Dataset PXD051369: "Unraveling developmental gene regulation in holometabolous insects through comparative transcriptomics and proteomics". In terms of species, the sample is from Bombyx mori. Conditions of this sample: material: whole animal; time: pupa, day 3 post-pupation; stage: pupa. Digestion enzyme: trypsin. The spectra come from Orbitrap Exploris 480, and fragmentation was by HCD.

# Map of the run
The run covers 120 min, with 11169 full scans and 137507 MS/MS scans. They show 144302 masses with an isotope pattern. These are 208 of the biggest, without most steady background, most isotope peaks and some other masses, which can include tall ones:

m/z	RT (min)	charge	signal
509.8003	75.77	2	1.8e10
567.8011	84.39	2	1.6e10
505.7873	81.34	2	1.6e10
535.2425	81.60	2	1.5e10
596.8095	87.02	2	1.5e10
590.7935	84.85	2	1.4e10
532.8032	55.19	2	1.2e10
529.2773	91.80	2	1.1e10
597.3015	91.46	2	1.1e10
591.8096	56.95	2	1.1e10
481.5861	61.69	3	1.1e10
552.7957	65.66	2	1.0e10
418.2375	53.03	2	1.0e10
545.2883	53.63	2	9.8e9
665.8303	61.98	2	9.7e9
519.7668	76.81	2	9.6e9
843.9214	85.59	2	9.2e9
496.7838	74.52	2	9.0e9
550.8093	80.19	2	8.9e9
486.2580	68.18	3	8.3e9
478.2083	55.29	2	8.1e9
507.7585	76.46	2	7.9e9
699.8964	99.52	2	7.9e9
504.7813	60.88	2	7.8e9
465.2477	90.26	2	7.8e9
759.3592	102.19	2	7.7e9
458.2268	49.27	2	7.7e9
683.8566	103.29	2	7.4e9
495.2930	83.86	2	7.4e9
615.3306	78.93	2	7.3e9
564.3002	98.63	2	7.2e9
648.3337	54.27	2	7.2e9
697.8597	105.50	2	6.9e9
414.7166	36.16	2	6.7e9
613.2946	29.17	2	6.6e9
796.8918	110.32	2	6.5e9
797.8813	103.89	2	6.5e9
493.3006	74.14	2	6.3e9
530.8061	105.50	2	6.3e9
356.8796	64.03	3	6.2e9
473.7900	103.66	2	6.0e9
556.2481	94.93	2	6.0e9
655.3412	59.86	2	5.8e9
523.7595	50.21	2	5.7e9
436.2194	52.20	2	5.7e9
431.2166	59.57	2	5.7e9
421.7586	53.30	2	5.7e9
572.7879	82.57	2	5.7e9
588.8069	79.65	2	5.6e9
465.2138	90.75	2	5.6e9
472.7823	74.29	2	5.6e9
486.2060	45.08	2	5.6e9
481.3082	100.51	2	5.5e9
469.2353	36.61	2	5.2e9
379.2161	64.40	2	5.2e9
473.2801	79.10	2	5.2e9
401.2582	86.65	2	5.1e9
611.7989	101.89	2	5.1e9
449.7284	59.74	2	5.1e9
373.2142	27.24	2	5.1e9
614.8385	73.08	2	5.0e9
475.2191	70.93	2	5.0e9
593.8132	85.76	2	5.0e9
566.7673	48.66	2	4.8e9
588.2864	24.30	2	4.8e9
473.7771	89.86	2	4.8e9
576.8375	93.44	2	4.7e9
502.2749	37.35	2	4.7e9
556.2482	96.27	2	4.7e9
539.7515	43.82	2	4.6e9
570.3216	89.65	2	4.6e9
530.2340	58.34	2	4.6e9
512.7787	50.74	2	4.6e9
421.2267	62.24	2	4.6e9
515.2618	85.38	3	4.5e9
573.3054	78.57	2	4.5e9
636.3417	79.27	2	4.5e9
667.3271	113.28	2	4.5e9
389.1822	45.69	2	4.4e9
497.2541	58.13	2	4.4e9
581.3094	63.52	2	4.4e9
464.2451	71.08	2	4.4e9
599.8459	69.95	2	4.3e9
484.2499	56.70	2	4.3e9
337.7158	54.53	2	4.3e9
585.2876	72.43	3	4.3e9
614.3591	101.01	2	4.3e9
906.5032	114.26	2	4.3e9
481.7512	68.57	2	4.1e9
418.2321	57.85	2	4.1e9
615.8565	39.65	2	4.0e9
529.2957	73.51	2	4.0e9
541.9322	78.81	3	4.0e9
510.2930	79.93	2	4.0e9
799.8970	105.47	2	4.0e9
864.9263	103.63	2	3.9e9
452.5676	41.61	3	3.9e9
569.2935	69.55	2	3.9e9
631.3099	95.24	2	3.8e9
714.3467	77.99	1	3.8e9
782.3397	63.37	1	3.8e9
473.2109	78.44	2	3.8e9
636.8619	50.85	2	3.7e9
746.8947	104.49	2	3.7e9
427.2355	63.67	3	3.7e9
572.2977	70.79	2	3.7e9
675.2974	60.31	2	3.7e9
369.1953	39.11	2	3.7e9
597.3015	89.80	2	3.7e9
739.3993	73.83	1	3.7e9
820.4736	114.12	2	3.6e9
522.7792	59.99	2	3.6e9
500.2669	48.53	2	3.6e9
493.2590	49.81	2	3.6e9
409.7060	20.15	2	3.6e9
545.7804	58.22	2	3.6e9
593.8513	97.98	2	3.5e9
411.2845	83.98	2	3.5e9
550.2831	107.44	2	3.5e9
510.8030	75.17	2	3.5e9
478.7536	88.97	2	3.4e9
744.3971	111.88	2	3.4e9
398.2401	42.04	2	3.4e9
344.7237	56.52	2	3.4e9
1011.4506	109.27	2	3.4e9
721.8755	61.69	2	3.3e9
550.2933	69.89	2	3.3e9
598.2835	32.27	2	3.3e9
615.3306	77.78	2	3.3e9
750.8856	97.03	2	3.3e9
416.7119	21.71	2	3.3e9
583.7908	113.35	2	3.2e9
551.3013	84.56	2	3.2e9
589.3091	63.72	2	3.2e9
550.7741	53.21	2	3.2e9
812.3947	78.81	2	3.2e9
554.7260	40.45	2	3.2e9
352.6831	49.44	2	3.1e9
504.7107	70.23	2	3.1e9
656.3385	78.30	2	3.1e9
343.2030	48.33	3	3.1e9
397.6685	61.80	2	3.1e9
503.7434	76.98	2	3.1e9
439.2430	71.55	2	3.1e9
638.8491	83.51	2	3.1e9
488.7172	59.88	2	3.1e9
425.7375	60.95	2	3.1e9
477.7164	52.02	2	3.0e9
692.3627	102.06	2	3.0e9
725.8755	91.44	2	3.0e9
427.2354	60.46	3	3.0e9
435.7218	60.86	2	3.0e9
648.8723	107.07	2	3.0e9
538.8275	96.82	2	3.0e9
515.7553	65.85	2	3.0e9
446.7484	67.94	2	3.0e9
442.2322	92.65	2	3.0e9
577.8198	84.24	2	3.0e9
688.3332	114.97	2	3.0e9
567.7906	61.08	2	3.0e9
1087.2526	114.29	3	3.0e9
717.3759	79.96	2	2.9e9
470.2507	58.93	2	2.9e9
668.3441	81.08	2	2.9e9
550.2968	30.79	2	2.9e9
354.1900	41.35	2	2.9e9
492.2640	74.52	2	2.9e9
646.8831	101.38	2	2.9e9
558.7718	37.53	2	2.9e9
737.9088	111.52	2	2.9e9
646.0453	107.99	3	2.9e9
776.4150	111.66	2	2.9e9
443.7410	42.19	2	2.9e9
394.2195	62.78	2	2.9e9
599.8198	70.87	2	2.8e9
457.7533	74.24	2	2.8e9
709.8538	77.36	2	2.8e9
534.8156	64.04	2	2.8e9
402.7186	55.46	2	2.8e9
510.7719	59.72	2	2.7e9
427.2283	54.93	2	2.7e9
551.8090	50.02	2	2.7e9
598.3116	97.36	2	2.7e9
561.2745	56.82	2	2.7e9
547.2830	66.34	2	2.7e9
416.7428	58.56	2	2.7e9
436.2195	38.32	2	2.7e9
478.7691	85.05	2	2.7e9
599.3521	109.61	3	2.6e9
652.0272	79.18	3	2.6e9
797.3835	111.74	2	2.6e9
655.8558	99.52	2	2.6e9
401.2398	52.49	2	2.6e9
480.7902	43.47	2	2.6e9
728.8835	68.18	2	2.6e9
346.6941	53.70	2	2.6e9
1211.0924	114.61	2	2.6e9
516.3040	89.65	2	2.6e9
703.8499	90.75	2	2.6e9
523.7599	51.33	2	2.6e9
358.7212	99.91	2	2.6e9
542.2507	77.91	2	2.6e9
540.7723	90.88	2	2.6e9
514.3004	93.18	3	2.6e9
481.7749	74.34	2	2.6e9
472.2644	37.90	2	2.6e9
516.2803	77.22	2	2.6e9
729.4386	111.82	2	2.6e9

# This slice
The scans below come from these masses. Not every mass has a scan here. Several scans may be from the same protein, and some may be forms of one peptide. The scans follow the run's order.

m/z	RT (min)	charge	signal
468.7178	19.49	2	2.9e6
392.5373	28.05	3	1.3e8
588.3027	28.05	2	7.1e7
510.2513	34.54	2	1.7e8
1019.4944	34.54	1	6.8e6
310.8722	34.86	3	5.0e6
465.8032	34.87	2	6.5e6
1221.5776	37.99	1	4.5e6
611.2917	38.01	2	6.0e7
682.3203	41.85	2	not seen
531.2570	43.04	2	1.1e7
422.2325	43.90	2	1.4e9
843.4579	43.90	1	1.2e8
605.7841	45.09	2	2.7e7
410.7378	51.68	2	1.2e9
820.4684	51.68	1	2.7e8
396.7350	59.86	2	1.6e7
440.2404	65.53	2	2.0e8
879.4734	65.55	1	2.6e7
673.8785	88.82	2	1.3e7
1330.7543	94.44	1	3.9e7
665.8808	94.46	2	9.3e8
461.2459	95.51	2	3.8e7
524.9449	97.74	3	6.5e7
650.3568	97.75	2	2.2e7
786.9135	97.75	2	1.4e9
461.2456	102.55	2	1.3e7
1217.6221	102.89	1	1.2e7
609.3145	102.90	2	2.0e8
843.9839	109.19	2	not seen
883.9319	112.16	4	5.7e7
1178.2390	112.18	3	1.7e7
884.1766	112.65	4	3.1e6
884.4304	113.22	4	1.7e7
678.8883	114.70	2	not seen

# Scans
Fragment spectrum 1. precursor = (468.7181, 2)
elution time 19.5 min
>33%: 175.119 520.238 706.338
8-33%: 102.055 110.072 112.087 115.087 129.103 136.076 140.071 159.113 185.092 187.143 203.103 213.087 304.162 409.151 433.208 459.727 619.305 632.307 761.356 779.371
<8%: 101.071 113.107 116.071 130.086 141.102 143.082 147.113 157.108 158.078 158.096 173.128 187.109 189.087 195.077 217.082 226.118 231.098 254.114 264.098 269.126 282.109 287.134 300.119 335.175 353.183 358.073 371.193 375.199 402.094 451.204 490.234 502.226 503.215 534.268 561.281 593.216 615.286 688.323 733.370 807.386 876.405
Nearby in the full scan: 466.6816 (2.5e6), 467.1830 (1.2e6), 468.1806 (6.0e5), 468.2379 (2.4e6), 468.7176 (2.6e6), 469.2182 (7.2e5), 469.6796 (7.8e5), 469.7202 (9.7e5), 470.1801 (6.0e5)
Suggested sequence: ETSVSEER 99%
Peak identities:
* 102.055 = a1
* 112.087 = imm(R-NH3)
* 157.108 = y1-H2O
* 159.113 = internal-SV-CO
* 175.119 = y1
* 187.109 = internal-SV
* 189.087 = internal-TS
* 203.103 = a2
* 213.087 = b2-H2O
* 217.082 = internal-SE
* 231.098 = b2
* 287.134 = y2-NH3
* 300.119 = b3-H2O
* 304.162 = y2
* 433.208 = y3
* 502.226 = y4-H2O
* 503.215 = y4-NH3
* 520.238 = y4
* 619.305 = y5
* 688.323 = y6-H2O
* 706.338 = y6
* 807.386 = y7

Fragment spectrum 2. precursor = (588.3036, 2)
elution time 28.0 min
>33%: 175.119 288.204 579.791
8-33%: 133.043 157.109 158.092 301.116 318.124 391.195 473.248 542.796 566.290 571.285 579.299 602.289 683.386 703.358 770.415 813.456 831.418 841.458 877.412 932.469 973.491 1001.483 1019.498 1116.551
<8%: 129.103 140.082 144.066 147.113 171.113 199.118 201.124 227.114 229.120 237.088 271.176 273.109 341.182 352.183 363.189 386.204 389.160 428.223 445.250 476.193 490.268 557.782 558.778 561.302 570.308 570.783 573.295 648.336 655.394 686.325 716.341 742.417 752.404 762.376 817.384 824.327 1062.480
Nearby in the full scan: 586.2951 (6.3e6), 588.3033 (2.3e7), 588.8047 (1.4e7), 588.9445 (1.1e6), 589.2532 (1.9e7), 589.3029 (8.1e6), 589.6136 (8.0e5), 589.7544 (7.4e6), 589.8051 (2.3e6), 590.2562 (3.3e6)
Suggested sequence: RSTGAPLSAC(cam)R 99%
Peak identities:
* 133.043 = imm(C(cam))
* 157.109 = y1-H2O
* 158.092 = y1-NH3
* 175.119 = y1
* 201.124 = internal-LS
* 227.114 = b2-NH3
* 318.124 = y2-NH3
* 352.183 = y6²⁺
* 389.160 = y3-NH3
* 445.250 = a5
* 473.248 = b5
* 476.193 = y4-NH3
* 579.299 = parent-H2O²⁺
* 579.791 = parent-NH3²⁺
* 655.394 = a7
* 683.386 = b7
* 686.325 = y6-NH3
* 703.358 = y6
* 752.404 = b8-H2O
* 770.415 = b8
* 813.456 = a9
* 831.418 = y8
* 841.458 = b9
* 932.469 = y9
* 973.491 = a10
* 1001.483 = b10
* 1019.498 = y10

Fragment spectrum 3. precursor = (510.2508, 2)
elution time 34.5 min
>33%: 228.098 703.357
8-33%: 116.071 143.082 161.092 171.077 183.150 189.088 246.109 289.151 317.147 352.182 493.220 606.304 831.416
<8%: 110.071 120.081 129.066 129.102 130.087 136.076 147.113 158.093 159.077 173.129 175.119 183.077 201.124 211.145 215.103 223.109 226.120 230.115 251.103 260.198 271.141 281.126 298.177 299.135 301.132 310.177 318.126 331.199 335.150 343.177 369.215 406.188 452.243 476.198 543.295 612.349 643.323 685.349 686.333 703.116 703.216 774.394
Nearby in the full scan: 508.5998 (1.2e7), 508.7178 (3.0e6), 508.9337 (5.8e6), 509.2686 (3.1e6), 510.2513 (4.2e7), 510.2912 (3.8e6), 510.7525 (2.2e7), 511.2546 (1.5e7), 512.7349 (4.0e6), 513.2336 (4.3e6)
Against scan 2, this peptide measures about 156.11 Da lighter. The peaks in common include scan 2's y1, y6, y6²⁺ and y8. Moved by the same mass: that scan's b5 to 317.147 (b4 here), b9 to 685.349 (b8 here).
Suggested sequence: STGAPLSAC(cam)R 99%
Peak identities:
* 129.066 = internal-GA
* 158.093 = y1-NH3
* 159.077 = internal-TG
* 161.092 = a2
* 171.077 = b2-H2O
* 173.129 = internal-LS-CO
* 175.119 = y1
* 183.150 = internal-PL-CO
* 189.088 = b2
* 201.124 = internal-LS
* 211.145 = internal-PL
* 226.120 = internal-GAP
* 228.098 = b3-H2O
* 230.115 = internal-TGA
* 246.109 = b3
* 289.151 = a4
* 298.177 = internal-PLS
* 299.135 = b4-H2O
* 317.147 = b4
* 318.126 = y2-NH3
* 335.150 = y2
* 343.177 = y6-H2O²⁺
* 352.182 = y6²⁺
* 369.215 = internal-APLS
* 406.188 = y3
* 476.198 = y4-NH3
* 493.220 = y4
* 606.304 = y5
* 685.349 = b8
* 686.333 = y6-NH3
* 703.357 = y6
* 774.394 = y7
* 831.416 = y8

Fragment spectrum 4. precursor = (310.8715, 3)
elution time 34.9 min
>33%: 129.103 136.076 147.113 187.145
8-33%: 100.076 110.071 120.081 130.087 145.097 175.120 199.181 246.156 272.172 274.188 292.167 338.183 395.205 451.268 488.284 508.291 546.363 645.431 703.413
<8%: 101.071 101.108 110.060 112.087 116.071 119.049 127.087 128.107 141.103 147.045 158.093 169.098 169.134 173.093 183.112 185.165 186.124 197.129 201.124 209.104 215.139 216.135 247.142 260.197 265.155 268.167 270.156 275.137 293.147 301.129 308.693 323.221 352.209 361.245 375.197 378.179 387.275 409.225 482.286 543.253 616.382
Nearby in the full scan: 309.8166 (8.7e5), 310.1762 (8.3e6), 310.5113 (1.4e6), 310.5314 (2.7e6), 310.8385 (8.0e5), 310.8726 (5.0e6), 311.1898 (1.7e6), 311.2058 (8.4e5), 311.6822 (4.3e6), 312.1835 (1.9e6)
Suggested sequence: ATIVK(cam)TLK 90%
Peak identities:
* 101.108 = imm(K)
* 129.103 = y1-H2O
* 130.087 = y1-NH3
* 145.097 = a2
* 147.113 = y1
* 173.093 = b2
* 260.197 = y2
* 268.167 = b3-H2O
* 323.221 = y5²⁺
* 361.245 = y3
* 546.363 = y4
* 645.431 = y5

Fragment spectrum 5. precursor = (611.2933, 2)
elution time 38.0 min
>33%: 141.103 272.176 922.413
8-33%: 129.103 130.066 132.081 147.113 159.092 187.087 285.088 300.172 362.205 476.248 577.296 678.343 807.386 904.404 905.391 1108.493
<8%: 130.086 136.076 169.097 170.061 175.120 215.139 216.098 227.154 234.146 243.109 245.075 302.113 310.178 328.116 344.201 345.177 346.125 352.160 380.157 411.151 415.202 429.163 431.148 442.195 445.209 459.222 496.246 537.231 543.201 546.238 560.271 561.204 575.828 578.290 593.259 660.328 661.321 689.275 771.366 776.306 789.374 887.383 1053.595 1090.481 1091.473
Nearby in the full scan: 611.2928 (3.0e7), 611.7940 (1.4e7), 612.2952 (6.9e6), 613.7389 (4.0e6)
Suggested sequence: IWDETTNQSK 99%
Peak identities:
* 129.103 = y1-H2O
* 130.086 = y1-NH3
* 147.113 = y1
* 159.092 = imm(W)
* 216.098 = internal-TN
* 234.146 = y2
* 243.109 = internal-NQ
* 245.075 = internal-DE
* 272.176 = a2
* 300.172 = b2
* 302.113 = internal-WD
* 328.116 = internal-DET-H2O
* 345.177 = y3-NH3
* 346.125 = internal-DET
* 362.205 = y3
* 415.202 = b3
* 445.209 = internal-TTNQ
* 459.222 = y4-NH3
* 476.248 = y4
* 546.238 = y9-NH3²⁺
* 560.271 = y5-NH3
* 577.296 = y5
* 660.328 = y6-H2O
* 661.321 = y6-NH3
* 678.343 = y6
* 789.374 = y7-H2O
* 807.386 = y7
* 904.404 = y8-H2O
* 905.391 = y8-NH3
* 922.413 = y8
* 1090.481 = y9-H2O
* 1091.473 = y9-NH3
* 1108.493 = y9

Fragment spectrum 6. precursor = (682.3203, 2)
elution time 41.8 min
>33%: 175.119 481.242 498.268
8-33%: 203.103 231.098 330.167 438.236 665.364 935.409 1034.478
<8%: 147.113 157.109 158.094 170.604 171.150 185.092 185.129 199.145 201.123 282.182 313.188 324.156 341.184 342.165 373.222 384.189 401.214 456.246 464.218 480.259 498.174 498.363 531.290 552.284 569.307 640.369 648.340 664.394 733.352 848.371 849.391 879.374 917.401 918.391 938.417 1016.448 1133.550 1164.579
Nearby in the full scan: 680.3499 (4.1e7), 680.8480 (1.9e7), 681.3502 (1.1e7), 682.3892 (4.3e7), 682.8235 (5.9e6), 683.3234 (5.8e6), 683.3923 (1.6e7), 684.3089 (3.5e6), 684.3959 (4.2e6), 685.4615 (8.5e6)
Suggested sequence: TEVVSDSDQIDR 99%
Peak identities:
* 157.109 = y1-H2O
* 158.094 = y1-NH3
* 175.119 = y1
* 203.103 = a2
* 231.098 = b2
* 330.167 = b3
* 531.290 = y4
* 733.352 = y6
* 848.371 = y7
* 917.401 = y8-H2O
* 918.391 = y8-NH3
* 935.409 = y8
* 1034.478 = y9
* 1133.550 = y10

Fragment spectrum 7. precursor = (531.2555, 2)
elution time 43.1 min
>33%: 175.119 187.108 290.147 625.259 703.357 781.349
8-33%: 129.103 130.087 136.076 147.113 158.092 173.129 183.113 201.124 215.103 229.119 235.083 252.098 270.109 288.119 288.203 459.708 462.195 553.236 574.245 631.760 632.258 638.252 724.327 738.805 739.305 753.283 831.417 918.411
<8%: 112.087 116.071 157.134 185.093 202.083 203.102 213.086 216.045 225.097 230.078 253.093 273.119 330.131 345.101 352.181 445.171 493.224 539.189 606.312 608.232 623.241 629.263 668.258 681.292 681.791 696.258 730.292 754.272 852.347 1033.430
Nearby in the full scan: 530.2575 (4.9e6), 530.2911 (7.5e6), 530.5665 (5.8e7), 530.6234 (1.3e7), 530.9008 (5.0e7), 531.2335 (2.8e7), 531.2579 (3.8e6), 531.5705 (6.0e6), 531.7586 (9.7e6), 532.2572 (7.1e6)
Compared with scan 3, the neutral mass is about 42.01 Da heavier. Recurring here: scan 3's y1, y4, y5, y6, y6²⁺ and y8. Shifted by that mass: that scan's b3 to 288.119.
Suggested sequence: (ac)-STGAPLSAC(cam)R 85%
Peak identities:
* 112.087 = imm(R-NH3)
* 158.092 = y1-NH3
* 175.119 = y1
* 203.102 = a2
* 213.086 = b2-H2O
* 270.109 = b3-H2O
* 288.119 = b3
* 352.181 = y6²⁺
* 493.224 = y4
* 606.312 = y5
* 703.357 = y6
* 831.417 = y8

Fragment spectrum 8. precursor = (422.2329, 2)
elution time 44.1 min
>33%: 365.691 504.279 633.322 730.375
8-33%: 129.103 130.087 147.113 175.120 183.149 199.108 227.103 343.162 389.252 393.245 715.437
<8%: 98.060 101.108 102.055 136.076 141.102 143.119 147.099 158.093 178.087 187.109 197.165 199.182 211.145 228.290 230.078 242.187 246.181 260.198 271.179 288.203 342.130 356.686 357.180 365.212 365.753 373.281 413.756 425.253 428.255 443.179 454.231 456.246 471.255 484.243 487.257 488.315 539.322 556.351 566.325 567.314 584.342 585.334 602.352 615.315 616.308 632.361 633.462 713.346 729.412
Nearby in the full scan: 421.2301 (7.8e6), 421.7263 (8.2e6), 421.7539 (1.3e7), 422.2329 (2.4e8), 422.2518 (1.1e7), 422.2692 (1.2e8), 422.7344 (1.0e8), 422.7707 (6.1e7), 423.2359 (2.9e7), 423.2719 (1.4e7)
Suggested sequence: LPEDTLR 99%
Peak identities:
* 102.055 = imm(E)
* 158.093 = y1-NH3
* 175.120 = y1
* 183.149 = a2
* 199.108 = internal-PE-CO
* 211.145 = b2
* 227.103 = internal-PE
* 271.179 = y2-NH3
* 288.203 = y2
* 342.130 = internal-PED
* 356.686 = y6-H2O²⁺
* 357.180 = y6-NH3²⁺
* 365.691 = y6²⁺
* 389.252 = y3
* 443.179 = internal-PEDT
* 487.257 = y4-NH3
* 504.279 = y4
* 615.315 = y5-H2O
* 633.322 = y5
* 713.346 = y6-NH3
* 730.375 = y6

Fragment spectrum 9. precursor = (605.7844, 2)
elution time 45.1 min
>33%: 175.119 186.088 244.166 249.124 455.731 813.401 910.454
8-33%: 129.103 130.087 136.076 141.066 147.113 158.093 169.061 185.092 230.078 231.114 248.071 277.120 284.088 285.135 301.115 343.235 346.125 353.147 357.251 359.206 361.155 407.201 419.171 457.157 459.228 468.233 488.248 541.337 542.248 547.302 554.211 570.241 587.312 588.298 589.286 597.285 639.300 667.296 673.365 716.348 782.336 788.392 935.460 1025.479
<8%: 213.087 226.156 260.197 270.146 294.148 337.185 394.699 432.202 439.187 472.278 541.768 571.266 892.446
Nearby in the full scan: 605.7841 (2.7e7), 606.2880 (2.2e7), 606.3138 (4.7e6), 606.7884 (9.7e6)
Suggested sequence: ANDPPEDDLPK 99%
Peak identities:
* 129.103 = y1-H2O
* 130.087 = y1-NH3
* 147.113 = y1
* 158.093 = a2
* 169.061 = b2-NH3
* 185.092 = internal-DP-CO
* 186.088 = b2
* 213.087 = internal-DP
* 226.156 = y2-H2O
* 230.078 = internal-ND
* 244.166 = y2
* 284.088 = b3-NH3
* 301.115 = b3
* 357.251 = y3
* 407.201 = y7²⁺
* 455.731 = y8²⁺
* 457.157 = internal-PEDD
* 472.278 = y4
* 554.211 = internal-PPEDD
* 570.241 = internal-PEDDL
* 667.296 = internal-PPEDDL
* 716.348 = y6
* 813.401 = y7
* 892.446 = y8-H2O
* 910.454 = y8
* 1025.479 = y9

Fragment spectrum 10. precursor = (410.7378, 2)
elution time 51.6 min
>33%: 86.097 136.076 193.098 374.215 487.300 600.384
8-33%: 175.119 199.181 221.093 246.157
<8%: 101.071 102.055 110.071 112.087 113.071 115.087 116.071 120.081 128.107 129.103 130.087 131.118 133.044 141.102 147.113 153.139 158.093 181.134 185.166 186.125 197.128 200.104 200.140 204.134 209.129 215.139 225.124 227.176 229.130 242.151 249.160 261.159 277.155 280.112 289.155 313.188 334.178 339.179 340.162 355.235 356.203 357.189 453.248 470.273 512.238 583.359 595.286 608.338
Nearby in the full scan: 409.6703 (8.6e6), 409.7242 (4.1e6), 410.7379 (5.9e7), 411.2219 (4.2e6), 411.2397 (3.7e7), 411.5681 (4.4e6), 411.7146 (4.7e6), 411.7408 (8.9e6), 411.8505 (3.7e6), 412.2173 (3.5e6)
Suggested sequence: GYLLQAR 95%
Peak identities:
* 86.097 = imm(L/I)
* 101.071 = imm(Q)
* 112.087 = imm(R-NH3)
* 136.076 = imm(Y)
* 158.093 = y1-NH3
* 175.119 = y1
* 193.098 = a2
* 199.181 = internal-LL-CO
* 200.104 = internal-QA
* 221.093 = b2
* 227.176 = internal-LL
* 229.130 = y2-NH3
* 242.151 = internal-LQ
* 246.157 = y2
* 249.160 = internal-YL-CO
* 277.155 = internal-YL
* 313.188 = internal-LQA
* 334.178 = b3
* 355.235 = internal-LLQ
* 356.203 = y3-H2O
* 357.189 = y3-NH3
* 374.215 = y3
* 470.273 = y4-NH3
* 487.300 = y4
* 583.359 = y5-NH3
* 600.384 = y5

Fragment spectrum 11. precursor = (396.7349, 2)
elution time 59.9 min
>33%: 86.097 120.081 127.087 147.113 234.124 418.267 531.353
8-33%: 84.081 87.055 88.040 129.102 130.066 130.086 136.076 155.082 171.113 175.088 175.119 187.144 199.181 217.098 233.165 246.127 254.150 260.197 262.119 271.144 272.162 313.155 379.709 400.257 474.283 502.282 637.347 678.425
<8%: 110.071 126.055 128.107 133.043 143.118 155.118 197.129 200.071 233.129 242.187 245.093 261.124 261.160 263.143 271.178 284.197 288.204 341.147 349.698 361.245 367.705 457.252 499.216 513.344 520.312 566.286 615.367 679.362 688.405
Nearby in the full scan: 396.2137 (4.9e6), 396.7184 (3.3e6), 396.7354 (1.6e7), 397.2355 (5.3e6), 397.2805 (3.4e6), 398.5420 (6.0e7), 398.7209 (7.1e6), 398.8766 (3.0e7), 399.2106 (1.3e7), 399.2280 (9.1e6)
Suggested sequence: NFIGTLK 99%
Peak identities:
* 84.081 = imm(K-NH3)
* 86.097 = imm(L/I)
* 87.055 = a1
* 120.081 = imm(F)
* 129.102 = y1-H2O
* 130.086 = y1-NH3
* 143.118 = internal-IG-CO
* 147.113 = y1
* 171.113 = internal-IG
* 233.165 = internal-FI-CO
* 234.124 = a2
* 242.187 = y2-H2O
* 245.093 = b2-NH3
* 254.150 = internal-IGT-H2O
* 260.197 = y2
* 261.160 = internal-FI
* 262.119 = b2
* 272.162 = internal-IGT
* 361.245 = y3
* 400.257 = y4-H2O
* 418.267 = y4
* 513.344 = y5-H2O
* 531.353 = y5
* 678.425 = y6

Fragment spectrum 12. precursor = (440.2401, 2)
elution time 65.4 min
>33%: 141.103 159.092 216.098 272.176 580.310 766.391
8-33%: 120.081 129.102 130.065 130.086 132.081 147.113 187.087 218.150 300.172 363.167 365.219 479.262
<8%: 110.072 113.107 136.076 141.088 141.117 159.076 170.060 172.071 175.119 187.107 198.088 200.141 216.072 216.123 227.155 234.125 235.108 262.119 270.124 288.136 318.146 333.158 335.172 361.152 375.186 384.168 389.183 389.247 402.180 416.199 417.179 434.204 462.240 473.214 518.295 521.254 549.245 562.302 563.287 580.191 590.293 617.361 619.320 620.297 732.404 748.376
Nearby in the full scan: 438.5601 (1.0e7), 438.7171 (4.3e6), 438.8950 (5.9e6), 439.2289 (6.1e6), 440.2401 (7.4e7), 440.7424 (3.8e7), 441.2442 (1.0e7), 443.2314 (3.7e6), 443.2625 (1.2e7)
Suggested sequence: LWTNFAK 99%
Peak identities:
* 120.081 = imm(F)
* 129.102 = y1-H2O
* 130.086 = y1-NH3
* 147.113 = y1
* 159.092 = imm(W)
* 198.088 = internal-TN-H2O
* 200.141 = y2-H2O
* 216.098 = internal-TN
* 218.150 = y2
* 234.125 = internal-NF-CO
* 262.119 = internal-NF
* 270.124 = internal-WT-H2O
* 272.176 = a2
* 288.136 = internal-WT
* 300.172 = b2
* 333.158 = internal-NFA
* 363.167 = internal-TNF
* 365.219 = y3
* 375.186 = y6-NH3²⁺
* 384.168 = internal-WTN-H2O
* 402.180 = internal-WTN
* 434.204 = internal-TNFA
* 462.240 = y4-NH3
* 479.262 = y4
* 549.245 = internal-WTNF
* 562.302 = y5-H2O
* 563.287 = y5-NH3
* 580.310 = y5
* 748.376 = y6-H2O
* 766.391 = y6

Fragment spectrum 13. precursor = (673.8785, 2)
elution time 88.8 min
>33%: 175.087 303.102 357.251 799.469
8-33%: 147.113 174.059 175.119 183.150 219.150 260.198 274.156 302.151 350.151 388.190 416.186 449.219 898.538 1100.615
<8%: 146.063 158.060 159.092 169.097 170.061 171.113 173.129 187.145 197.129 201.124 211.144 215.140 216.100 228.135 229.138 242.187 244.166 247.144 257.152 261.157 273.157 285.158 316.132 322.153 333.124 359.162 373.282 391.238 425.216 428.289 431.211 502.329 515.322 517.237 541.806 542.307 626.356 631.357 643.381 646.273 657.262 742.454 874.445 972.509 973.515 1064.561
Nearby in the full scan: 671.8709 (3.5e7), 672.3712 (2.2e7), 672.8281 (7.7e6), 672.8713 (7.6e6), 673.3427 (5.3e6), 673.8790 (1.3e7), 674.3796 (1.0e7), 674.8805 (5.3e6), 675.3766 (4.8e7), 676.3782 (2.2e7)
Suggested sequence: VFW(ox)VGVQSAPIK 90%
Peak identities:
* 147.113 = y1
* 159.092 = imm(W)
* 169.097 = internal-AP
* 183.150 = internal-PI-CO
* 211.144 = internal-PI
* 216.100 = internal-QS
* 219.150 = a2
* 228.135 = internal-VQ
* 242.187 = y2-H2O
* 247.144 = b2
* 260.198 = y2
* 274.156 = internal-W(ox)V-CO
* 285.158 = internal-GVQ
* 302.151 = internal-W(ox)V
* 350.151 = internal-FW(ox)
* 357.251 = y3
* 428.289 = y4
* 431.211 = b3-H2O
* 449.219 = b3
* 515.322 = y5
* 541.806 = y10-H2O²⁺
* 542.307 = y10-H2O²⁺ M+1
* 626.356 = y6-NH3
* 643.381 = y6
* 742.454 = y7
* 799.469 = y8
* 898.538 = y9
* 1100.615 = y10

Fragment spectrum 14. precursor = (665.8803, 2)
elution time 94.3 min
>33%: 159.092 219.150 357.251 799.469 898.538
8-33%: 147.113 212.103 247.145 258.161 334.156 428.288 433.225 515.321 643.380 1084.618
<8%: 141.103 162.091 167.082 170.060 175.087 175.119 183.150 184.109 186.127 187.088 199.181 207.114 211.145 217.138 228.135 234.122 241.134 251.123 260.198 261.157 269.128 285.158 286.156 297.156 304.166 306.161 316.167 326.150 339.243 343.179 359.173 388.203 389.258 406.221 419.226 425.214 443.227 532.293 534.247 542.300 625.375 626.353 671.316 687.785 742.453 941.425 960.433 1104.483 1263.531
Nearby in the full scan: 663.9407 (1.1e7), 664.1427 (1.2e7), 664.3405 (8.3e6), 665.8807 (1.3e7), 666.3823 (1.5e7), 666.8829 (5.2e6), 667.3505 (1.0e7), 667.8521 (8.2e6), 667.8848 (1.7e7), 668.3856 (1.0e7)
Against scan 13, this peptide measures about 16.00 Da lighter. The peaks in common include that scan's y2, y3, y4, y5, y6, y7, y8 and y9. Shifted by that mass: that scan's b3 to 433.225, y10 to 1084.618.
Suggested sequence: VFWVGVQSAPIK 99%
Peak identities:
* 147.113 = y1
* 159.092 = imm(W)
* 183.150 = internal-PI-CO
* 211.145 = internal-PI
* 219.150 = a2
* 228.135 = internal-VQ
* 247.145 = b2
* 258.161 = internal-WV-CO
* 260.198 = y2
* 285.158 = internal-GVQ
* 286.156 = internal-WV
* 306.161 = internal-FW-CO
* 334.156 = internal-FW
* 343.179 = internal-WVG
* 357.251 = y3
* 428.288 = y4
* 433.225 = b3
* 515.321 = y5
* 532.293 = b4
* 625.375 = y6-H2O
* 626.353 = y6-NH3
* 643.380 = y6
* 742.453 = y7
* 799.469 = y8
* 898.538 = y9
* 1084.618 = y10

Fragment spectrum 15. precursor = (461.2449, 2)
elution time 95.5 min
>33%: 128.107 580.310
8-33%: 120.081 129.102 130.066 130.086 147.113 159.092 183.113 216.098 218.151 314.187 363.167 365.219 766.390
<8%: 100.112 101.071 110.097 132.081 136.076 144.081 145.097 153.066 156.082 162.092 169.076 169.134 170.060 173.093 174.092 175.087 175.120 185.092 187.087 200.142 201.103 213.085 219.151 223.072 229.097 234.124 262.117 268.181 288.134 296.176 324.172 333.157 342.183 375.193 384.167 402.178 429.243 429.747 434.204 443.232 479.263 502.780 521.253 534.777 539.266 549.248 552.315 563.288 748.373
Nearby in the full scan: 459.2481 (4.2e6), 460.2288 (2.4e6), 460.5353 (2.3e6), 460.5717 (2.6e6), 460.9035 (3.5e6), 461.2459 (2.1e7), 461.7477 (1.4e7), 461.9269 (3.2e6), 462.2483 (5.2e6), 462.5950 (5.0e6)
Compared with scan 12, this peptide measures about 42.01 Da heavier. Shared peaks include that scan's y1, y2, y3, y4, y5 and y6. Shifted by that mass: scan 12's b2 to 342.183.
Suggested sequence: (ac)-LWTNFAK 85%
Peak identities:
* 120.081 = imm(F)
* 128.107 = a1
* 129.102 = y1-H2O
* 130.086 = y1-NH3
* 147.113 = y1
* 159.092 = imm(W)
* 200.142 = y2-H2O
* 216.098 = internal-TN
* 218.151 = y2
* 234.124 = internal-NF-CO
* 262.117 = internal-NF
* 288.134 = internal-WT
* 314.187 = a2
* 324.172 = b2-H2O
* 333.157 = internal-NFA
* 342.183 = b2
* 363.167 = internal-TNF
* 365.219 = y3
* 384.167 = internal-WTN-H2O
* 402.178 = internal-WTN
* 434.204 = internal-TNFA
* 443.232 = b3
* 479.263 = y4
* 539.266 = b4-H2O
* 549.248 = internal-WTNF
* 563.288 = y5-NH3
* 580.310 = y5
* 748.373 = y6-H2O
* 766.390 = y6

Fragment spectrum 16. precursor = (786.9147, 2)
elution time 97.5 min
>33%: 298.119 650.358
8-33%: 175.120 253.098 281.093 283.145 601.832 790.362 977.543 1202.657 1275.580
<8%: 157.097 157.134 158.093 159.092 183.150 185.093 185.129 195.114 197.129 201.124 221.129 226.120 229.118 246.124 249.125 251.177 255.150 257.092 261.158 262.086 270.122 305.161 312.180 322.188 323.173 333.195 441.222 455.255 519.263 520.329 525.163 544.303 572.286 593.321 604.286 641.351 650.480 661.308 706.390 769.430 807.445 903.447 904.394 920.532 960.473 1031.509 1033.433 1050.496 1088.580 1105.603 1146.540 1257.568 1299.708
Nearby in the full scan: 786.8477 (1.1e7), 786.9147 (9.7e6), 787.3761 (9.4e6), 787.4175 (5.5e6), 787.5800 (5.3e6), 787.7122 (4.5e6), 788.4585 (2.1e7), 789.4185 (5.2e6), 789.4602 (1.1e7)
Suggested sequence: WSPPQGLTGEVVFR 99%
Peak identities:
* 157.097 = internal-SP-CO
* 158.093 = y1-NH3
* 159.092 = imm(W)
* 175.120 = y1
* 185.093 = internal-SP
* 195.114 = internal-PP
* 201.124 = internal-EV-CO
* 226.120 = internal-PQ
* 229.118 = internal-EV
* 246.124 = a2
* 305.161 = y2-NH3
* 322.188 = y2
* 323.173 = internal-PPQ
* 520.329 = y4
* 544.303 = y10-H2O²⁺
* 593.321 = y11-NH3²⁺
* 601.832 = y11²⁺
* 641.351 = y12-H2O²⁺
* 650.358 = y12²⁺
* 706.390 = y6
* 807.445 = y7
* 920.532 = y8
* 977.543 = y9
* 1088.580 = y10-NH3
* 1105.603 = y10
* 1202.657 = y11
* 1299.708 = y12

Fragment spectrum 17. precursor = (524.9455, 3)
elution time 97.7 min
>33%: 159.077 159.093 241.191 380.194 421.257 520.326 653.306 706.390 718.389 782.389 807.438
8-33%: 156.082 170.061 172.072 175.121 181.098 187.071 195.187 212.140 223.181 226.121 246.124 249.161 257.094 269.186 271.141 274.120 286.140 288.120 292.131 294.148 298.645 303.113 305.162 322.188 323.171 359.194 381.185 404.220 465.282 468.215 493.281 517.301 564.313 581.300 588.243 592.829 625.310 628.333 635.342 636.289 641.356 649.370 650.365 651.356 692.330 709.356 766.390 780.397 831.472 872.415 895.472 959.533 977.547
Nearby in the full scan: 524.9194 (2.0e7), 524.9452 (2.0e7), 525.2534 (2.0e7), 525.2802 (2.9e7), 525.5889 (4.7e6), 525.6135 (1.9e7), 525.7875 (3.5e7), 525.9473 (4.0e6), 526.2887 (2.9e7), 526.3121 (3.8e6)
Same neutral mass as scan 16, in a different charge state and at about the same time. The peaks in common include scan 16's y1, y2, y4, y6, y7, y9 and y12²⁺.
Suggested sequence: WSPPQGLTGEVVFR 99%
Peak identities:
* 159.077 = internal-TG
* 159.093 = imm(W)
* 175.121 = y1
* 187.071 = internal-GE
* 226.121 = internal-PQ
* 246.124 = a2
* 274.120 = b2
* 286.140 = internal-GEV
* 288.120 = internal-TGE
* 305.162 = y2-NH3
* 322.188 = y2
* 323.171 = internal-PPQ
* 380.194 = internal-PPQG
* 404.220 = y7²⁺
* 421.257 = y3
* 493.281 = internal-PPQGL
* 520.326 = y4
* 592.829 = y11-H2O²⁺
* 625.310 = a6
* 641.356 = y12-H2O²⁺
* 649.370 = y5
* 650.365 = y12²⁺
* 653.306 = b6
* 706.390 = y6
* 766.390 = b7
* 807.438 = y7
* 959.533 = y9-H2O
* 977.547 = y9

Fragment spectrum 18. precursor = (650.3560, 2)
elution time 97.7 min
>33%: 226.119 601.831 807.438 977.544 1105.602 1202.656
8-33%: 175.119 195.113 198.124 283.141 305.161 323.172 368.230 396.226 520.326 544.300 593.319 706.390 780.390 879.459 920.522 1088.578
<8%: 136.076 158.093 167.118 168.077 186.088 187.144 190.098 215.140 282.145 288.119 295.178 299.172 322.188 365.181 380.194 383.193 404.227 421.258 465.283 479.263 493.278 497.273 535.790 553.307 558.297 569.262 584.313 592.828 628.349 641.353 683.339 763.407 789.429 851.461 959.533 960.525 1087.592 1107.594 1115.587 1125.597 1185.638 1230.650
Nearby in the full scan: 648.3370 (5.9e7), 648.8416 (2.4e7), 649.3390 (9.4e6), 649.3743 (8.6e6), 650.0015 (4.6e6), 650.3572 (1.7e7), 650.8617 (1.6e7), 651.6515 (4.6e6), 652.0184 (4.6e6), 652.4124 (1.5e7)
Compared with scan 17, this peptide measures about 273.12 Da lighter. The two peak together, so the shorter may have broken off the longer in the ion source. The peaks in common include scan 17's y1, y2, y3, y4, y6, y7, y7²⁺ and y9. Moved by the same mass: that scan's b6 to 380.194 (b4 here), b7 to 493.278 (b5 here).
Suggested sequence: PPQGLTGEVVFR 99%
Peak identities:
* 158.093 = y1-NH3
* 167.118 = a2
* 175.119 = y1
* 186.088 = internal-QG
* 187.144 = internal-LT-CO
* 195.113 = b2
* 198.124 = internal-PQ-CO
* 215.140 = internal-LT
* 226.119 = internal-PQ
* 283.141 = internal-PQG
* 288.119 = internal-TGE
* 295.178 = a3
* 299.172 = internal-QGL
* 305.161 = b3-H2O
* 322.188 = y2
* 323.172 = b3
* 380.194 = b4
* 396.226 = internal-PQGL
* 404.227 = y7²⁺
* 421.258 = y3
* 465.283 = a5
* 493.278 = b5
* 497.273 = internal-PQGLT
* 520.326 = y4
* 544.300 = y10-H2O²⁺
* 553.307 = y10²⁺
* 592.828 = y11-H2O²⁺
* 593.319 = y11-NH3²⁺
* 601.831 = y11²⁺
* 641.353 = parent-H2O²⁺
* 706.390 = y6
* 780.390 = b8
* 789.429 = y7-H2O
* 807.438 = y7
* 851.461 = a9
* 879.459 = b9
* 920.522 = y8
* 959.533 = y9-H2O
* 960.525 = b10-H2O
* 977.544 = y9
* 1087.592 = y10-H2O
* 1088.578 = y10-NH3
* 1105.602 = y10
* 1107.594 = b11-H2O
* 1125.597 = b11
* 1185.638 = y11-NH3
* 1202.656 = y11

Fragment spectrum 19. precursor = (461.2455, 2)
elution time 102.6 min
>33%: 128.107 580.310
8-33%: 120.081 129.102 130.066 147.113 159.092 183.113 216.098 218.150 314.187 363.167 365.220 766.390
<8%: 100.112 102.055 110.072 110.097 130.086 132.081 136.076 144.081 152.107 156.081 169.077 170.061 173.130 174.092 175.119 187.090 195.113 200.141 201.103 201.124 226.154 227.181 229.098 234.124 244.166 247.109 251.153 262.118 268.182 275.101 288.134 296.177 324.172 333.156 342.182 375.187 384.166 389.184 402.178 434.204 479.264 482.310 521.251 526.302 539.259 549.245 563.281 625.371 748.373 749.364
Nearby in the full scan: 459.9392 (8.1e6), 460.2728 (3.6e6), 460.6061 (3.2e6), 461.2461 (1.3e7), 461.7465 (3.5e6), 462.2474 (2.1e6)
The same precursor as scan 15, but 7 min later. Recurring here: scan 15's b2, y1, y2, y3, y4, y5 and y6.
Suggested sequence: (ac)-LWTNFAK 85%
Peak identities:
* 120.081 = imm(F)
* 128.107 = a1
* 129.102 = y1-H2O
* 130.086 = y1-NH3
* 147.113 = y1
* 159.092 = imm(W)
* 200.141 = y2-H2O
* 201.124 = y2-NH3
* 216.098 = internal-TN
* 218.150 = y2
* 234.124 = internal-NF-CO
* 262.118 = internal-NF
* 288.134 = internal-WT
* 314.187 = a2
* 324.172 = b2-H2O
* 333.156 = internal-NFA
* 342.182 = b2
* 363.167 = internal-TNF
* 365.220 = y3
* 375.187 = y6-NH3²⁺
* 384.166 = internal-WTN-H2O
* 402.178 = internal-WTN
* 434.204 = internal-TNFA
* 479.264 = y4
* 539.259 = b4-H2O
* 549.245 = internal-WTNF
* 563.281 = y5-NH3
* 580.310 = y5
* 748.373 = y6-H2O
* 749.364 = y6-NH3
* 766.390 = y6

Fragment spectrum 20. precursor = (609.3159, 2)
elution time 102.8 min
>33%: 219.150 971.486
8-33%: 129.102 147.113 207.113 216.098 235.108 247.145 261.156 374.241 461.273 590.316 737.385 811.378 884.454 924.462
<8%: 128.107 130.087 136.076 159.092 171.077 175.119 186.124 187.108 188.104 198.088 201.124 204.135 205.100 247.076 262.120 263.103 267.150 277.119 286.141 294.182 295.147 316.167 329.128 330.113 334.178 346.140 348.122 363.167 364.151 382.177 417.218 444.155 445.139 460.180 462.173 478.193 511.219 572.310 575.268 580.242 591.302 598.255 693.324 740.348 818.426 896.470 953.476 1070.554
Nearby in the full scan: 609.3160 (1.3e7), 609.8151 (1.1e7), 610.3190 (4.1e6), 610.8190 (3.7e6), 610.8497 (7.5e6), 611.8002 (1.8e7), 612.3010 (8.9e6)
Suggested sequence: FVSFFESLGGK 99%
Peak identities:
* 129.102 = y1-H2O
* 130.087 = y1-NH3
* 147.113 = y1
* 186.124 = y2-H2O
* 187.108 = y2-NH3
* 201.124 = internal-SL
* 204.135 = y2
* 207.113 = internal-SF-CO
* 219.150 = a2
* 235.108 = internal-SF
* 247.145 = b2
* 261.156 = y3
* 267.150 = internal-FF-CO
* 277.119 = internal-FE
* 295.147 = internal-FF
* 316.167 = b3-H2O
* 334.178 = b3
* 346.140 = internal-FES-H2O
* 364.151 = internal-FES
* 374.241 = y4
* 382.177 = internal-SFF
* 461.273 = y5
* 511.219 = internal-SFFE
* 572.310 = y6-H2O
* 590.316 = y6
* 737.385 = y7
* 884.454 = y8
* 953.476 = y9-H2O
* 971.486 = y9
* 1070.554 = y10

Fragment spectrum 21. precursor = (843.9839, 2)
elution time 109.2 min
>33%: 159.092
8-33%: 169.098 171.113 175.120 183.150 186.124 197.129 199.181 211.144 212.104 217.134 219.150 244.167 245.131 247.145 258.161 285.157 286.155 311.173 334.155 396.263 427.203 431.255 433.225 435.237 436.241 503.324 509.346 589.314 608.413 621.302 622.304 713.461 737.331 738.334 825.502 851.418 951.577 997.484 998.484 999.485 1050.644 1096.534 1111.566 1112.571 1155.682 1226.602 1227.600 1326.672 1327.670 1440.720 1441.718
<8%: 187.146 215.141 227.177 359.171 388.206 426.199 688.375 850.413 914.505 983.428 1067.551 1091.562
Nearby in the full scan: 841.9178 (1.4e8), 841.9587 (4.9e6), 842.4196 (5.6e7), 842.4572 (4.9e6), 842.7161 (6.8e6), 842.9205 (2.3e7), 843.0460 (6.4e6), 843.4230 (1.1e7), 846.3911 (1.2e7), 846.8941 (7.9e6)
Against scan 14, this peptide measures about 356.21 Da heavier. Shared peaks include scan 14's b2 and b3. Moved by the same mass: scan 14's y1 to 503.324 (y4 here), y3 to 713.461 (y6 here), y8 to 1155.682 (y11 here).
Suggested sequence: VFWVGVQSAPIK(cam)IVS 70%
Peak identities:
* 159.092 = imm(W)
* 219.150 = a2
* 247.145 = b2
* 285.157 = internal-GVQ
* 396.263 = internal-PIK(cam)
* 433.225 = b3
* 503.324 = y4
* 509.346 = internal-PIK(cam)I
* 589.314 = b5
* 608.413 = internal-PIK(cam)IV
* 688.375 = b6
* 713.461 = y6
* 1155.682 = y11

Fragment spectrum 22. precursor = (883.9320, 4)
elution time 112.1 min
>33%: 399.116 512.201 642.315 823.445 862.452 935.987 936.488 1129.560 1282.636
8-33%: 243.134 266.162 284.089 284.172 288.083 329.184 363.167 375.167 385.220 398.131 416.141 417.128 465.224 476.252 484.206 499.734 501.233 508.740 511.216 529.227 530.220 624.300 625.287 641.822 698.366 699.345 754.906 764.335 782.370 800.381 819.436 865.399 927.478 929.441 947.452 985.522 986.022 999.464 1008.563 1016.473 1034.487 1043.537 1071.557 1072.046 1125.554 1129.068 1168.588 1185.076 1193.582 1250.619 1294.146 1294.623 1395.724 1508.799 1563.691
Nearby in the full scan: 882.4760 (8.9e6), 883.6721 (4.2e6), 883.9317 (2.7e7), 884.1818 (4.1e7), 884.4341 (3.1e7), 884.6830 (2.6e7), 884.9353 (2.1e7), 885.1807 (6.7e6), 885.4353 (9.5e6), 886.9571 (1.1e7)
Suggested sequence: QGDDILGTFSLEDGDVFSQLINC(cam)GKPGNAVTHK 99%
Peak identities:
* 243.134 = internal-LE
* 266.162 = y2-H2O
* 284.089 = b3-NH3
* 284.172 = y2
* 288.083 = internal-GDD
* 329.184 = internal-SQL
* 363.167 = internal-FSQ
* 385.220 = y3
* 398.131 = b4-H2O
* 399.116 = b4-NH3
* 416.141 = b4
* 417.128 = internal-EDGD
* 476.252 = internal-FSQL
* 501.233 = a5
* 511.216 = b5-H2O
* 512.201 = b5-NH3
* 529.227 = b5
* 624.300 = b6-H2O
* 625.287 = b6-NH3
* 641.822 = y12²⁺
* 642.315 = b6
* 698.366 = y13²⁺
* 754.906 = y14²⁺
* 782.370 = b8-H2O
* 800.381 = b8
* 823.445 = y8
* 862.452 = y16²⁺
* 927.478 = y17-NH3²⁺
* 929.441 = b9-H2O
* 935.987 = y17²⁺
* 936.488 = y17²⁺ M+1
* 947.452 = b9
* 985.522 = y18²⁺
* 986.022 = y18²⁺ M+1
* 1008.563 = y10
* 1016.473 = b10-H2O
* 1034.487 = b10
* 1071.557 = y20²⁺
* 1129.068 = y21²⁺
* 1129.560 = b11-H2O
* 1168.588 = y11
* 1185.076 = y22-NH3²⁺
* 1193.582 = y22²⁺
* 1282.636 = y12
* 1395.724 = y13
* 1508.799 = y14
* 1563.691 = b15

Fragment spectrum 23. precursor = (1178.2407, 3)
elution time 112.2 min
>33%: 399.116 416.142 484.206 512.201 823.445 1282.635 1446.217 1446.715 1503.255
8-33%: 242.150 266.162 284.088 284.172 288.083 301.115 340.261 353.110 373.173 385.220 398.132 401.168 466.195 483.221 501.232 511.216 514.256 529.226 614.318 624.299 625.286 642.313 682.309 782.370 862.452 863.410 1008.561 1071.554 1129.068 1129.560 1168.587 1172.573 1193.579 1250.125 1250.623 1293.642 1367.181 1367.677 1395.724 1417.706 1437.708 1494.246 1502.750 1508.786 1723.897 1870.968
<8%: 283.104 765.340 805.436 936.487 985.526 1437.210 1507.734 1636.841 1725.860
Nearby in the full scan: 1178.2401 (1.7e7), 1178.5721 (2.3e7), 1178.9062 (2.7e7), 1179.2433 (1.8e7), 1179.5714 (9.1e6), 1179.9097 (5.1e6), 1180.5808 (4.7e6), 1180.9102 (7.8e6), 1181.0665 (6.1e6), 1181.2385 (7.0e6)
The same neutral mass as scan 22, in a different charge state and at about the same time. Recurring here: scan 22's y11, y12, y13, y16²⁺, y18²⁺, y20²⁺, y21²⁺ and y22²⁺.
Suggested sequence: QGDDILGTFSLEDGDVFSQLINC(cam)GKPGNAVTHK 99%
Peak identities:
* 242.150 = internal-QL
* 266.162 = y2-H2O
* 283.104 = b3-H2O
* 284.088 = b3-NH3
* 284.172 = y2
* 288.083 = internal-GDD
* 301.115 = b3
* 385.220 = y3
* 398.132 = b4-H2O
* 399.116 = b4-NH3
* 401.168 = internal-GDDI
* 416.142 = b4
* 501.232 = a5
* 511.216 = b5-H2O
* 512.201 = b5-NH3
* 529.226 = b5
* 614.318 = a6
* 624.299 = b6-H2O
* 625.286 = b6-NH3
* 642.313 = b6
* 682.309 = b7-NH3
* 782.370 = b8-H2O
* 805.436 = y8-H2O
* 823.445 = y8
* 862.452 = y16²⁺
* 985.526 = y18²⁺
* 1008.561 = y10
* 1071.554 = y20²⁺
* 1129.068 = y21²⁺
* 1129.560 = b11-H2O
* 1168.587 = y11
* 1172.573 = parent-NH3³⁺
* 1193.579 = y22²⁺
* 1250.125 = y23²⁺
* 1250.623 = y23²⁺ M+1
* 1282.635 = y12
* 1293.642 = y24²⁺
* 1367.181 = y25²⁺
* 1367.677 = y25²⁺ M+1
* 1395.724 = y13
* 1417.706 = y26²⁺
* 1437.210 = y27-H2O²⁺
* 1437.708 = y27-NH3²⁺
* 1446.217 = y27²⁺
* 1446.715 = y27²⁺ M+1
* 1494.246 = y28-NH3²⁺
* 1502.750 = y28²⁺
* 1503.255 = y28²⁺ M+1
* 1723.897 = y16
* 1870.968 = y17

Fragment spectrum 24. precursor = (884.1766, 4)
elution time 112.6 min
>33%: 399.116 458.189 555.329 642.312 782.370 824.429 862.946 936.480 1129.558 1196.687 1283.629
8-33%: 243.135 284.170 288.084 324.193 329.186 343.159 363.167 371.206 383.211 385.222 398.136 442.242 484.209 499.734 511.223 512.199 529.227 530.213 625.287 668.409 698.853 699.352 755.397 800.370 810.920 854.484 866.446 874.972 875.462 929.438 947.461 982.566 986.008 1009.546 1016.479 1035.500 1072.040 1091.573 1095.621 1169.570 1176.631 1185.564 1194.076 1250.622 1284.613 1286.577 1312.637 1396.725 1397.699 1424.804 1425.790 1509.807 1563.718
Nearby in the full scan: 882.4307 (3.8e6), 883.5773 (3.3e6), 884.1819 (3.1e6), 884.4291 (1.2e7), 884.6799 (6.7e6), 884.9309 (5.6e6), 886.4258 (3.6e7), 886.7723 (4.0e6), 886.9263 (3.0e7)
Relative to scan 23, this peptide measures about 0.98 Da heavier. Recurring here: that scan's b5, b6, y2 and y3. Moved by the same mass: scan 23's y8 to 824.429, y10 to 1009.546, y11 to 1169.570, y12 to 1283.629, y13 to 1396.725.
Suggested sequence: QGDDILGTFSLEDGDVFSQLINC(cam)GKPGN(deam)AVTHK 98%
Peak identities:
* 243.135 = y7³⁺
* 284.170 = y2
* 288.084 = internal-GDD
* 329.186 = internal-SQL
* 363.167 = internal-FSQ
* 385.222 = y3
* 398.136 = b4-H2O
* 399.116 = b4-NH3
* 511.223 = b5-H2O
* 512.199 = b5-NH3
* 529.227 = b5
* 555.329 = y5
* 625.287 = b6-NH3
* 642.312 = b6
* 698.853 = y13²⁺
* 699.352 = y13²⁺ M+1
* 755.397 = y14²⁺
* 782.370 = b8-H2O
* 800.370 = b8
* 810.920 = y15-NH3²⁺
* 824.429 = y8
* 862.946 = y16²⁺
* 929.438 = b9-H2O
* 936.480 = y17²⁺
* 947.461 = b9
* 986.008 = y18²⁺
* 1009.546 = y10
* 1016.479 = b10-H2O
* 1072.040 = y20²⁺
* 1129.558 = y21²⁺
* 1169.570 = y11
* 1185.564 = y22-NH3²⁺
* 1194.076 = y22²⁺
* 1250.622 = y23²⁺
* 1283.629 = y12
* 1396.725 = y13
* 1509.807 = y14
* 1563.718 = b15

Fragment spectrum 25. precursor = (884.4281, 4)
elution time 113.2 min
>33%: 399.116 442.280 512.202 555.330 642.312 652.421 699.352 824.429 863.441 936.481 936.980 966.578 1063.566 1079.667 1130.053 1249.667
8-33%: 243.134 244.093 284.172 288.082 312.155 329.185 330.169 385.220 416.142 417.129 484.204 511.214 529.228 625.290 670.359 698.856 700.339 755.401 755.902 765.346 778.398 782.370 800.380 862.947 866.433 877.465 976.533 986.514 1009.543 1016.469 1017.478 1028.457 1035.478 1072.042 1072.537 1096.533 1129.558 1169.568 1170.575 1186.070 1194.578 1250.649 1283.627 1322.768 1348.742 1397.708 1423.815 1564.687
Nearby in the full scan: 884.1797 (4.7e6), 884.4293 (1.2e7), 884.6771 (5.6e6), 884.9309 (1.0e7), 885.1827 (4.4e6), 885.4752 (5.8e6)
Suggested sequence: QGDDILGTFSLEDGDVFSQLINC(cam)GKPGN(deam)AVTHK via the M+1 peak 90%
Peak identities:
* 244.093 = internal-GN(deam)A
* 284.172 = y2
* 288.082 = internal-GDD
* 312.155 = internal-SLE-H2O
* 329.185 = internal-SQL
* 330.169 = internal-SLE
* 385.220 = y3
* 399.116 = b4-NH3
* 416.142 = b4
* 417.129 = internal-EDGD
* 511.214 = b5-H2O
* 512.202 = b5-NH3
* 529.228 = b5
* 555.330 = y5
* 625.290 = b6-NH3
* 642.312 = b6
* 670.359 = y6
* 698.856 = y13²⁺
* 699.352 = y13²⁺ M+1
* 755.401 = y14²⁺
* 755.902 = y14²⁺ M+1
* 782.370 = b8-H2O
* 800.380 = b8
* 824.429 = y8
* 862.947 = y16²⁺
* 863.441 = y16²⁺ M+1
* 936.481 = y17²⁺
* 936.980 = y17²⁺ M+1
* 1009.543 = y10
* 1016.469 = b10-H2O
* 1017.478 = b10-H2O M+1
* 1072.042 = y20²⁺
* 1072.537 = y20²⁺ M+1
* 1129.558 = y21²⁺
* 1130.053 = y21²⁺ M+1
* 1169.568 = y11
* 1170.575 = y11 M+1
* 1283.627 = y12

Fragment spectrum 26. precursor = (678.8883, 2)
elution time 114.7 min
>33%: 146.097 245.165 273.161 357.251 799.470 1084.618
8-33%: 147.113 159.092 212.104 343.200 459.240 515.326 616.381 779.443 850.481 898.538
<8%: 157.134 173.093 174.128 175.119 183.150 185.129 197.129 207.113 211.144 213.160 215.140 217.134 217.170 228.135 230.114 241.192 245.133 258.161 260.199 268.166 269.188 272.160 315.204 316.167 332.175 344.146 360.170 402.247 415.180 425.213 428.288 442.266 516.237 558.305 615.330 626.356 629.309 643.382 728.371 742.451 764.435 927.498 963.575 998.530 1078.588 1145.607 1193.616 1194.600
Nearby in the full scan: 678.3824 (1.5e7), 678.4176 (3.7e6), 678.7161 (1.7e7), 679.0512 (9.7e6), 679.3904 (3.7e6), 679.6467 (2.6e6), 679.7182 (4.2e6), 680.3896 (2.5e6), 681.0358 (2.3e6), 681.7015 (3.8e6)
Compared with scan 14, this peptide measures about 26.02 Da heavier. Shared peaks include that scan's y2, y3, y4, y6, y7, y8, y9 and y10. Moved by the same mass: that scan's b2 to 273.161, b3 to 459.240, b4 to 558.305.
Suggested sequence: (+26)-VFWVGVQSAPIK 80%
Peak identities:
* 147.113 = y1
* 159.092 = imm(W)
* 183.150 = internal-PI-CO
* 211.144 = internal-PI
* 228.135 = internal-VQ
* 245.165 = a2
* 260.199 = y2
* 273.161 = b2
* 357.251 = y3
* 428.288 = y4
* 459.240 = b3
* 558.305 = b4
* 615.330 = b5
* 626.356 = y6-NH3
* 643.382 = y6
* 742.451 = y7
* 799.470 = y8
* 898.538 = y9
* 1084.618 = y10

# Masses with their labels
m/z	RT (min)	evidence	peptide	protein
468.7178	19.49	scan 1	ETSVSEER	Carboxylesterase type B domain-containing protein (A0A8R2M7F2)
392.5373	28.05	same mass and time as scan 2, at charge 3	RSTGAPLSAC(cam)R	Putative defense protein (Q008X1)
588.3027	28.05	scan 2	RSTGAPLSAC(cam)R	Putative defense protein (Q008X1)
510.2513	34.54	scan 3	STGAPLSAC(cam)R	Putative defense protein (Q008X1)
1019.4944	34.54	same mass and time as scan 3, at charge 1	STGAPLSAC(cam)R	Putative defense protein (Q008X1)
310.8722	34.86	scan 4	ATIVK(cam)TLK	Putative defense protein (Q008X1)
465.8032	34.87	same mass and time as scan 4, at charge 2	ATIVK(cam)TLK	Putative defense protein (Q008X1)
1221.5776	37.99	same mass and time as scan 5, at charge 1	IWDETTNQSK	Carboxylesterase type B domain-containing protein (A0A8R2M7F2)
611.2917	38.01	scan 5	IWDETTNQSK	Carboxylesterase type B domain-containing protein (A0A8R2M7F2)
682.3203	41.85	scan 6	TEVVSDSDQIDR	Carboxylesterase type B domain-containing protein (A0A8R2M7F2)
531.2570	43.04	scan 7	(ac)-STGAPLSAC(cam)R	Putative defense protein (Q008X1)
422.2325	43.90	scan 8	LPEDTLR	Putative defense protein (Q008X1)
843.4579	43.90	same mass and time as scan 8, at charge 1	LPEDTLR	Putative defense protein (Q008X1)
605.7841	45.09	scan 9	ANDPPEDDLPK	Carboxylesterase type B domain-containing protein (A0A8R2M7F2)
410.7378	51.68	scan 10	GYLLQAR	Putative defense protein (Q008X1)
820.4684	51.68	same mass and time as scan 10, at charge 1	GYLLQAR	Putative defense protein (Q008X1)
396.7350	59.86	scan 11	NFIGTLK	U6 snRNA-associated Sm-like protein LSm8 (A0A8R1WJ91)
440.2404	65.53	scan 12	LWTNFAK	Carboxylesterase type B domain-containing protein (A0A8R2M7F2)
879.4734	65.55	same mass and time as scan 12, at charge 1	LWTNFAK	Carboxylesterase type B domain-containing protein (A0A8R2M7F2)
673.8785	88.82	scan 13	VFW(ox)VGVQSAPIK	Putative defense protein (Q008X1)
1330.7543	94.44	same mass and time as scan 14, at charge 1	VFWVGVQSAPIK	Putative defense protein (Q008X1)
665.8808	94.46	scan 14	VFWVGVQSAPIK	Putative defense protein (Q008X1)
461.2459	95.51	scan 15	(ac)-LWTNFAK	Carboxylesterase type B domain-containing protein (A0A8R2M7F2)
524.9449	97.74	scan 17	WSPPQGLTGEVVFR	Putative defense protein (Q008X1)
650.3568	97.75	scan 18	PPQGLTGEVVFR	Putative defense protein (Q008X1)
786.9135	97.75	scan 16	WSPPQGLTGEVVFR	Putative defense protein (Q008X1)
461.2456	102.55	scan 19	(ac)-LWTNFAK	Carboxylesterase type B domain-containing protein (A0A8R2M7F2)
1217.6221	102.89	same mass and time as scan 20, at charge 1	FVSFFESLGGK	Carboxylesterase type B domain-containing protein (A0A8R2M7F2)
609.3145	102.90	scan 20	FVSFFESLGGK	Carboxylesterase type B domain-containing protein (A0A8R2M7F2)
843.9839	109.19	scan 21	VFWVGVQSAPIK(cam)IVS (uncertain)	Putative defense protein (Q008X1), if the peptide is right
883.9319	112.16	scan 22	QGDDILGTFSLEDGDVFSQLINC(cam)GKPGNAVTHK	Putative defense protein (Q008X1)
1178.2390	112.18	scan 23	QGDDILGTFSLEDGDVFSQLINC(cam)GKPGNAVTHK	Putative defense protein (Q008X1)
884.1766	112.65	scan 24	QGDDILGTFSLEDGDVFSQLINC(cam)GKPGN(deam)AVTHK	Putative defense protein (Q008X1)
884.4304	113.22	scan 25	QGDDILGTFSLEDGDVFSQLINC(cam)GKPGN(deam)AVTHK via the M+1 peak	Putative defense protein (Q008X1)
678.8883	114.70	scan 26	(+26)-VFWVGVQSAPIK (uncertain)	Putative defense protein (Q008X1), if the peptide is right

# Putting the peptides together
- Scans 1, 5, 6, 9, 12, 15, 19 and 20: 6 peptides of Carboxylesterase type B domain-containing protein (733006, A0A8R2M7F2). These scans cover residues 565-571, 628-637, 703-722, 815-825 and 832-842 of its 843 residues.
- Scans 2, 3, 4, 7, 8, 10, 13, 14, 16, 17, 18, 22, 23, 24 and 25: 9 peptides of Putative defense protein (Q008X1). These scans cover residues 24-34, 74-120 and 135-168 of its 171 residues. Scans 21 and 26 may belong here too.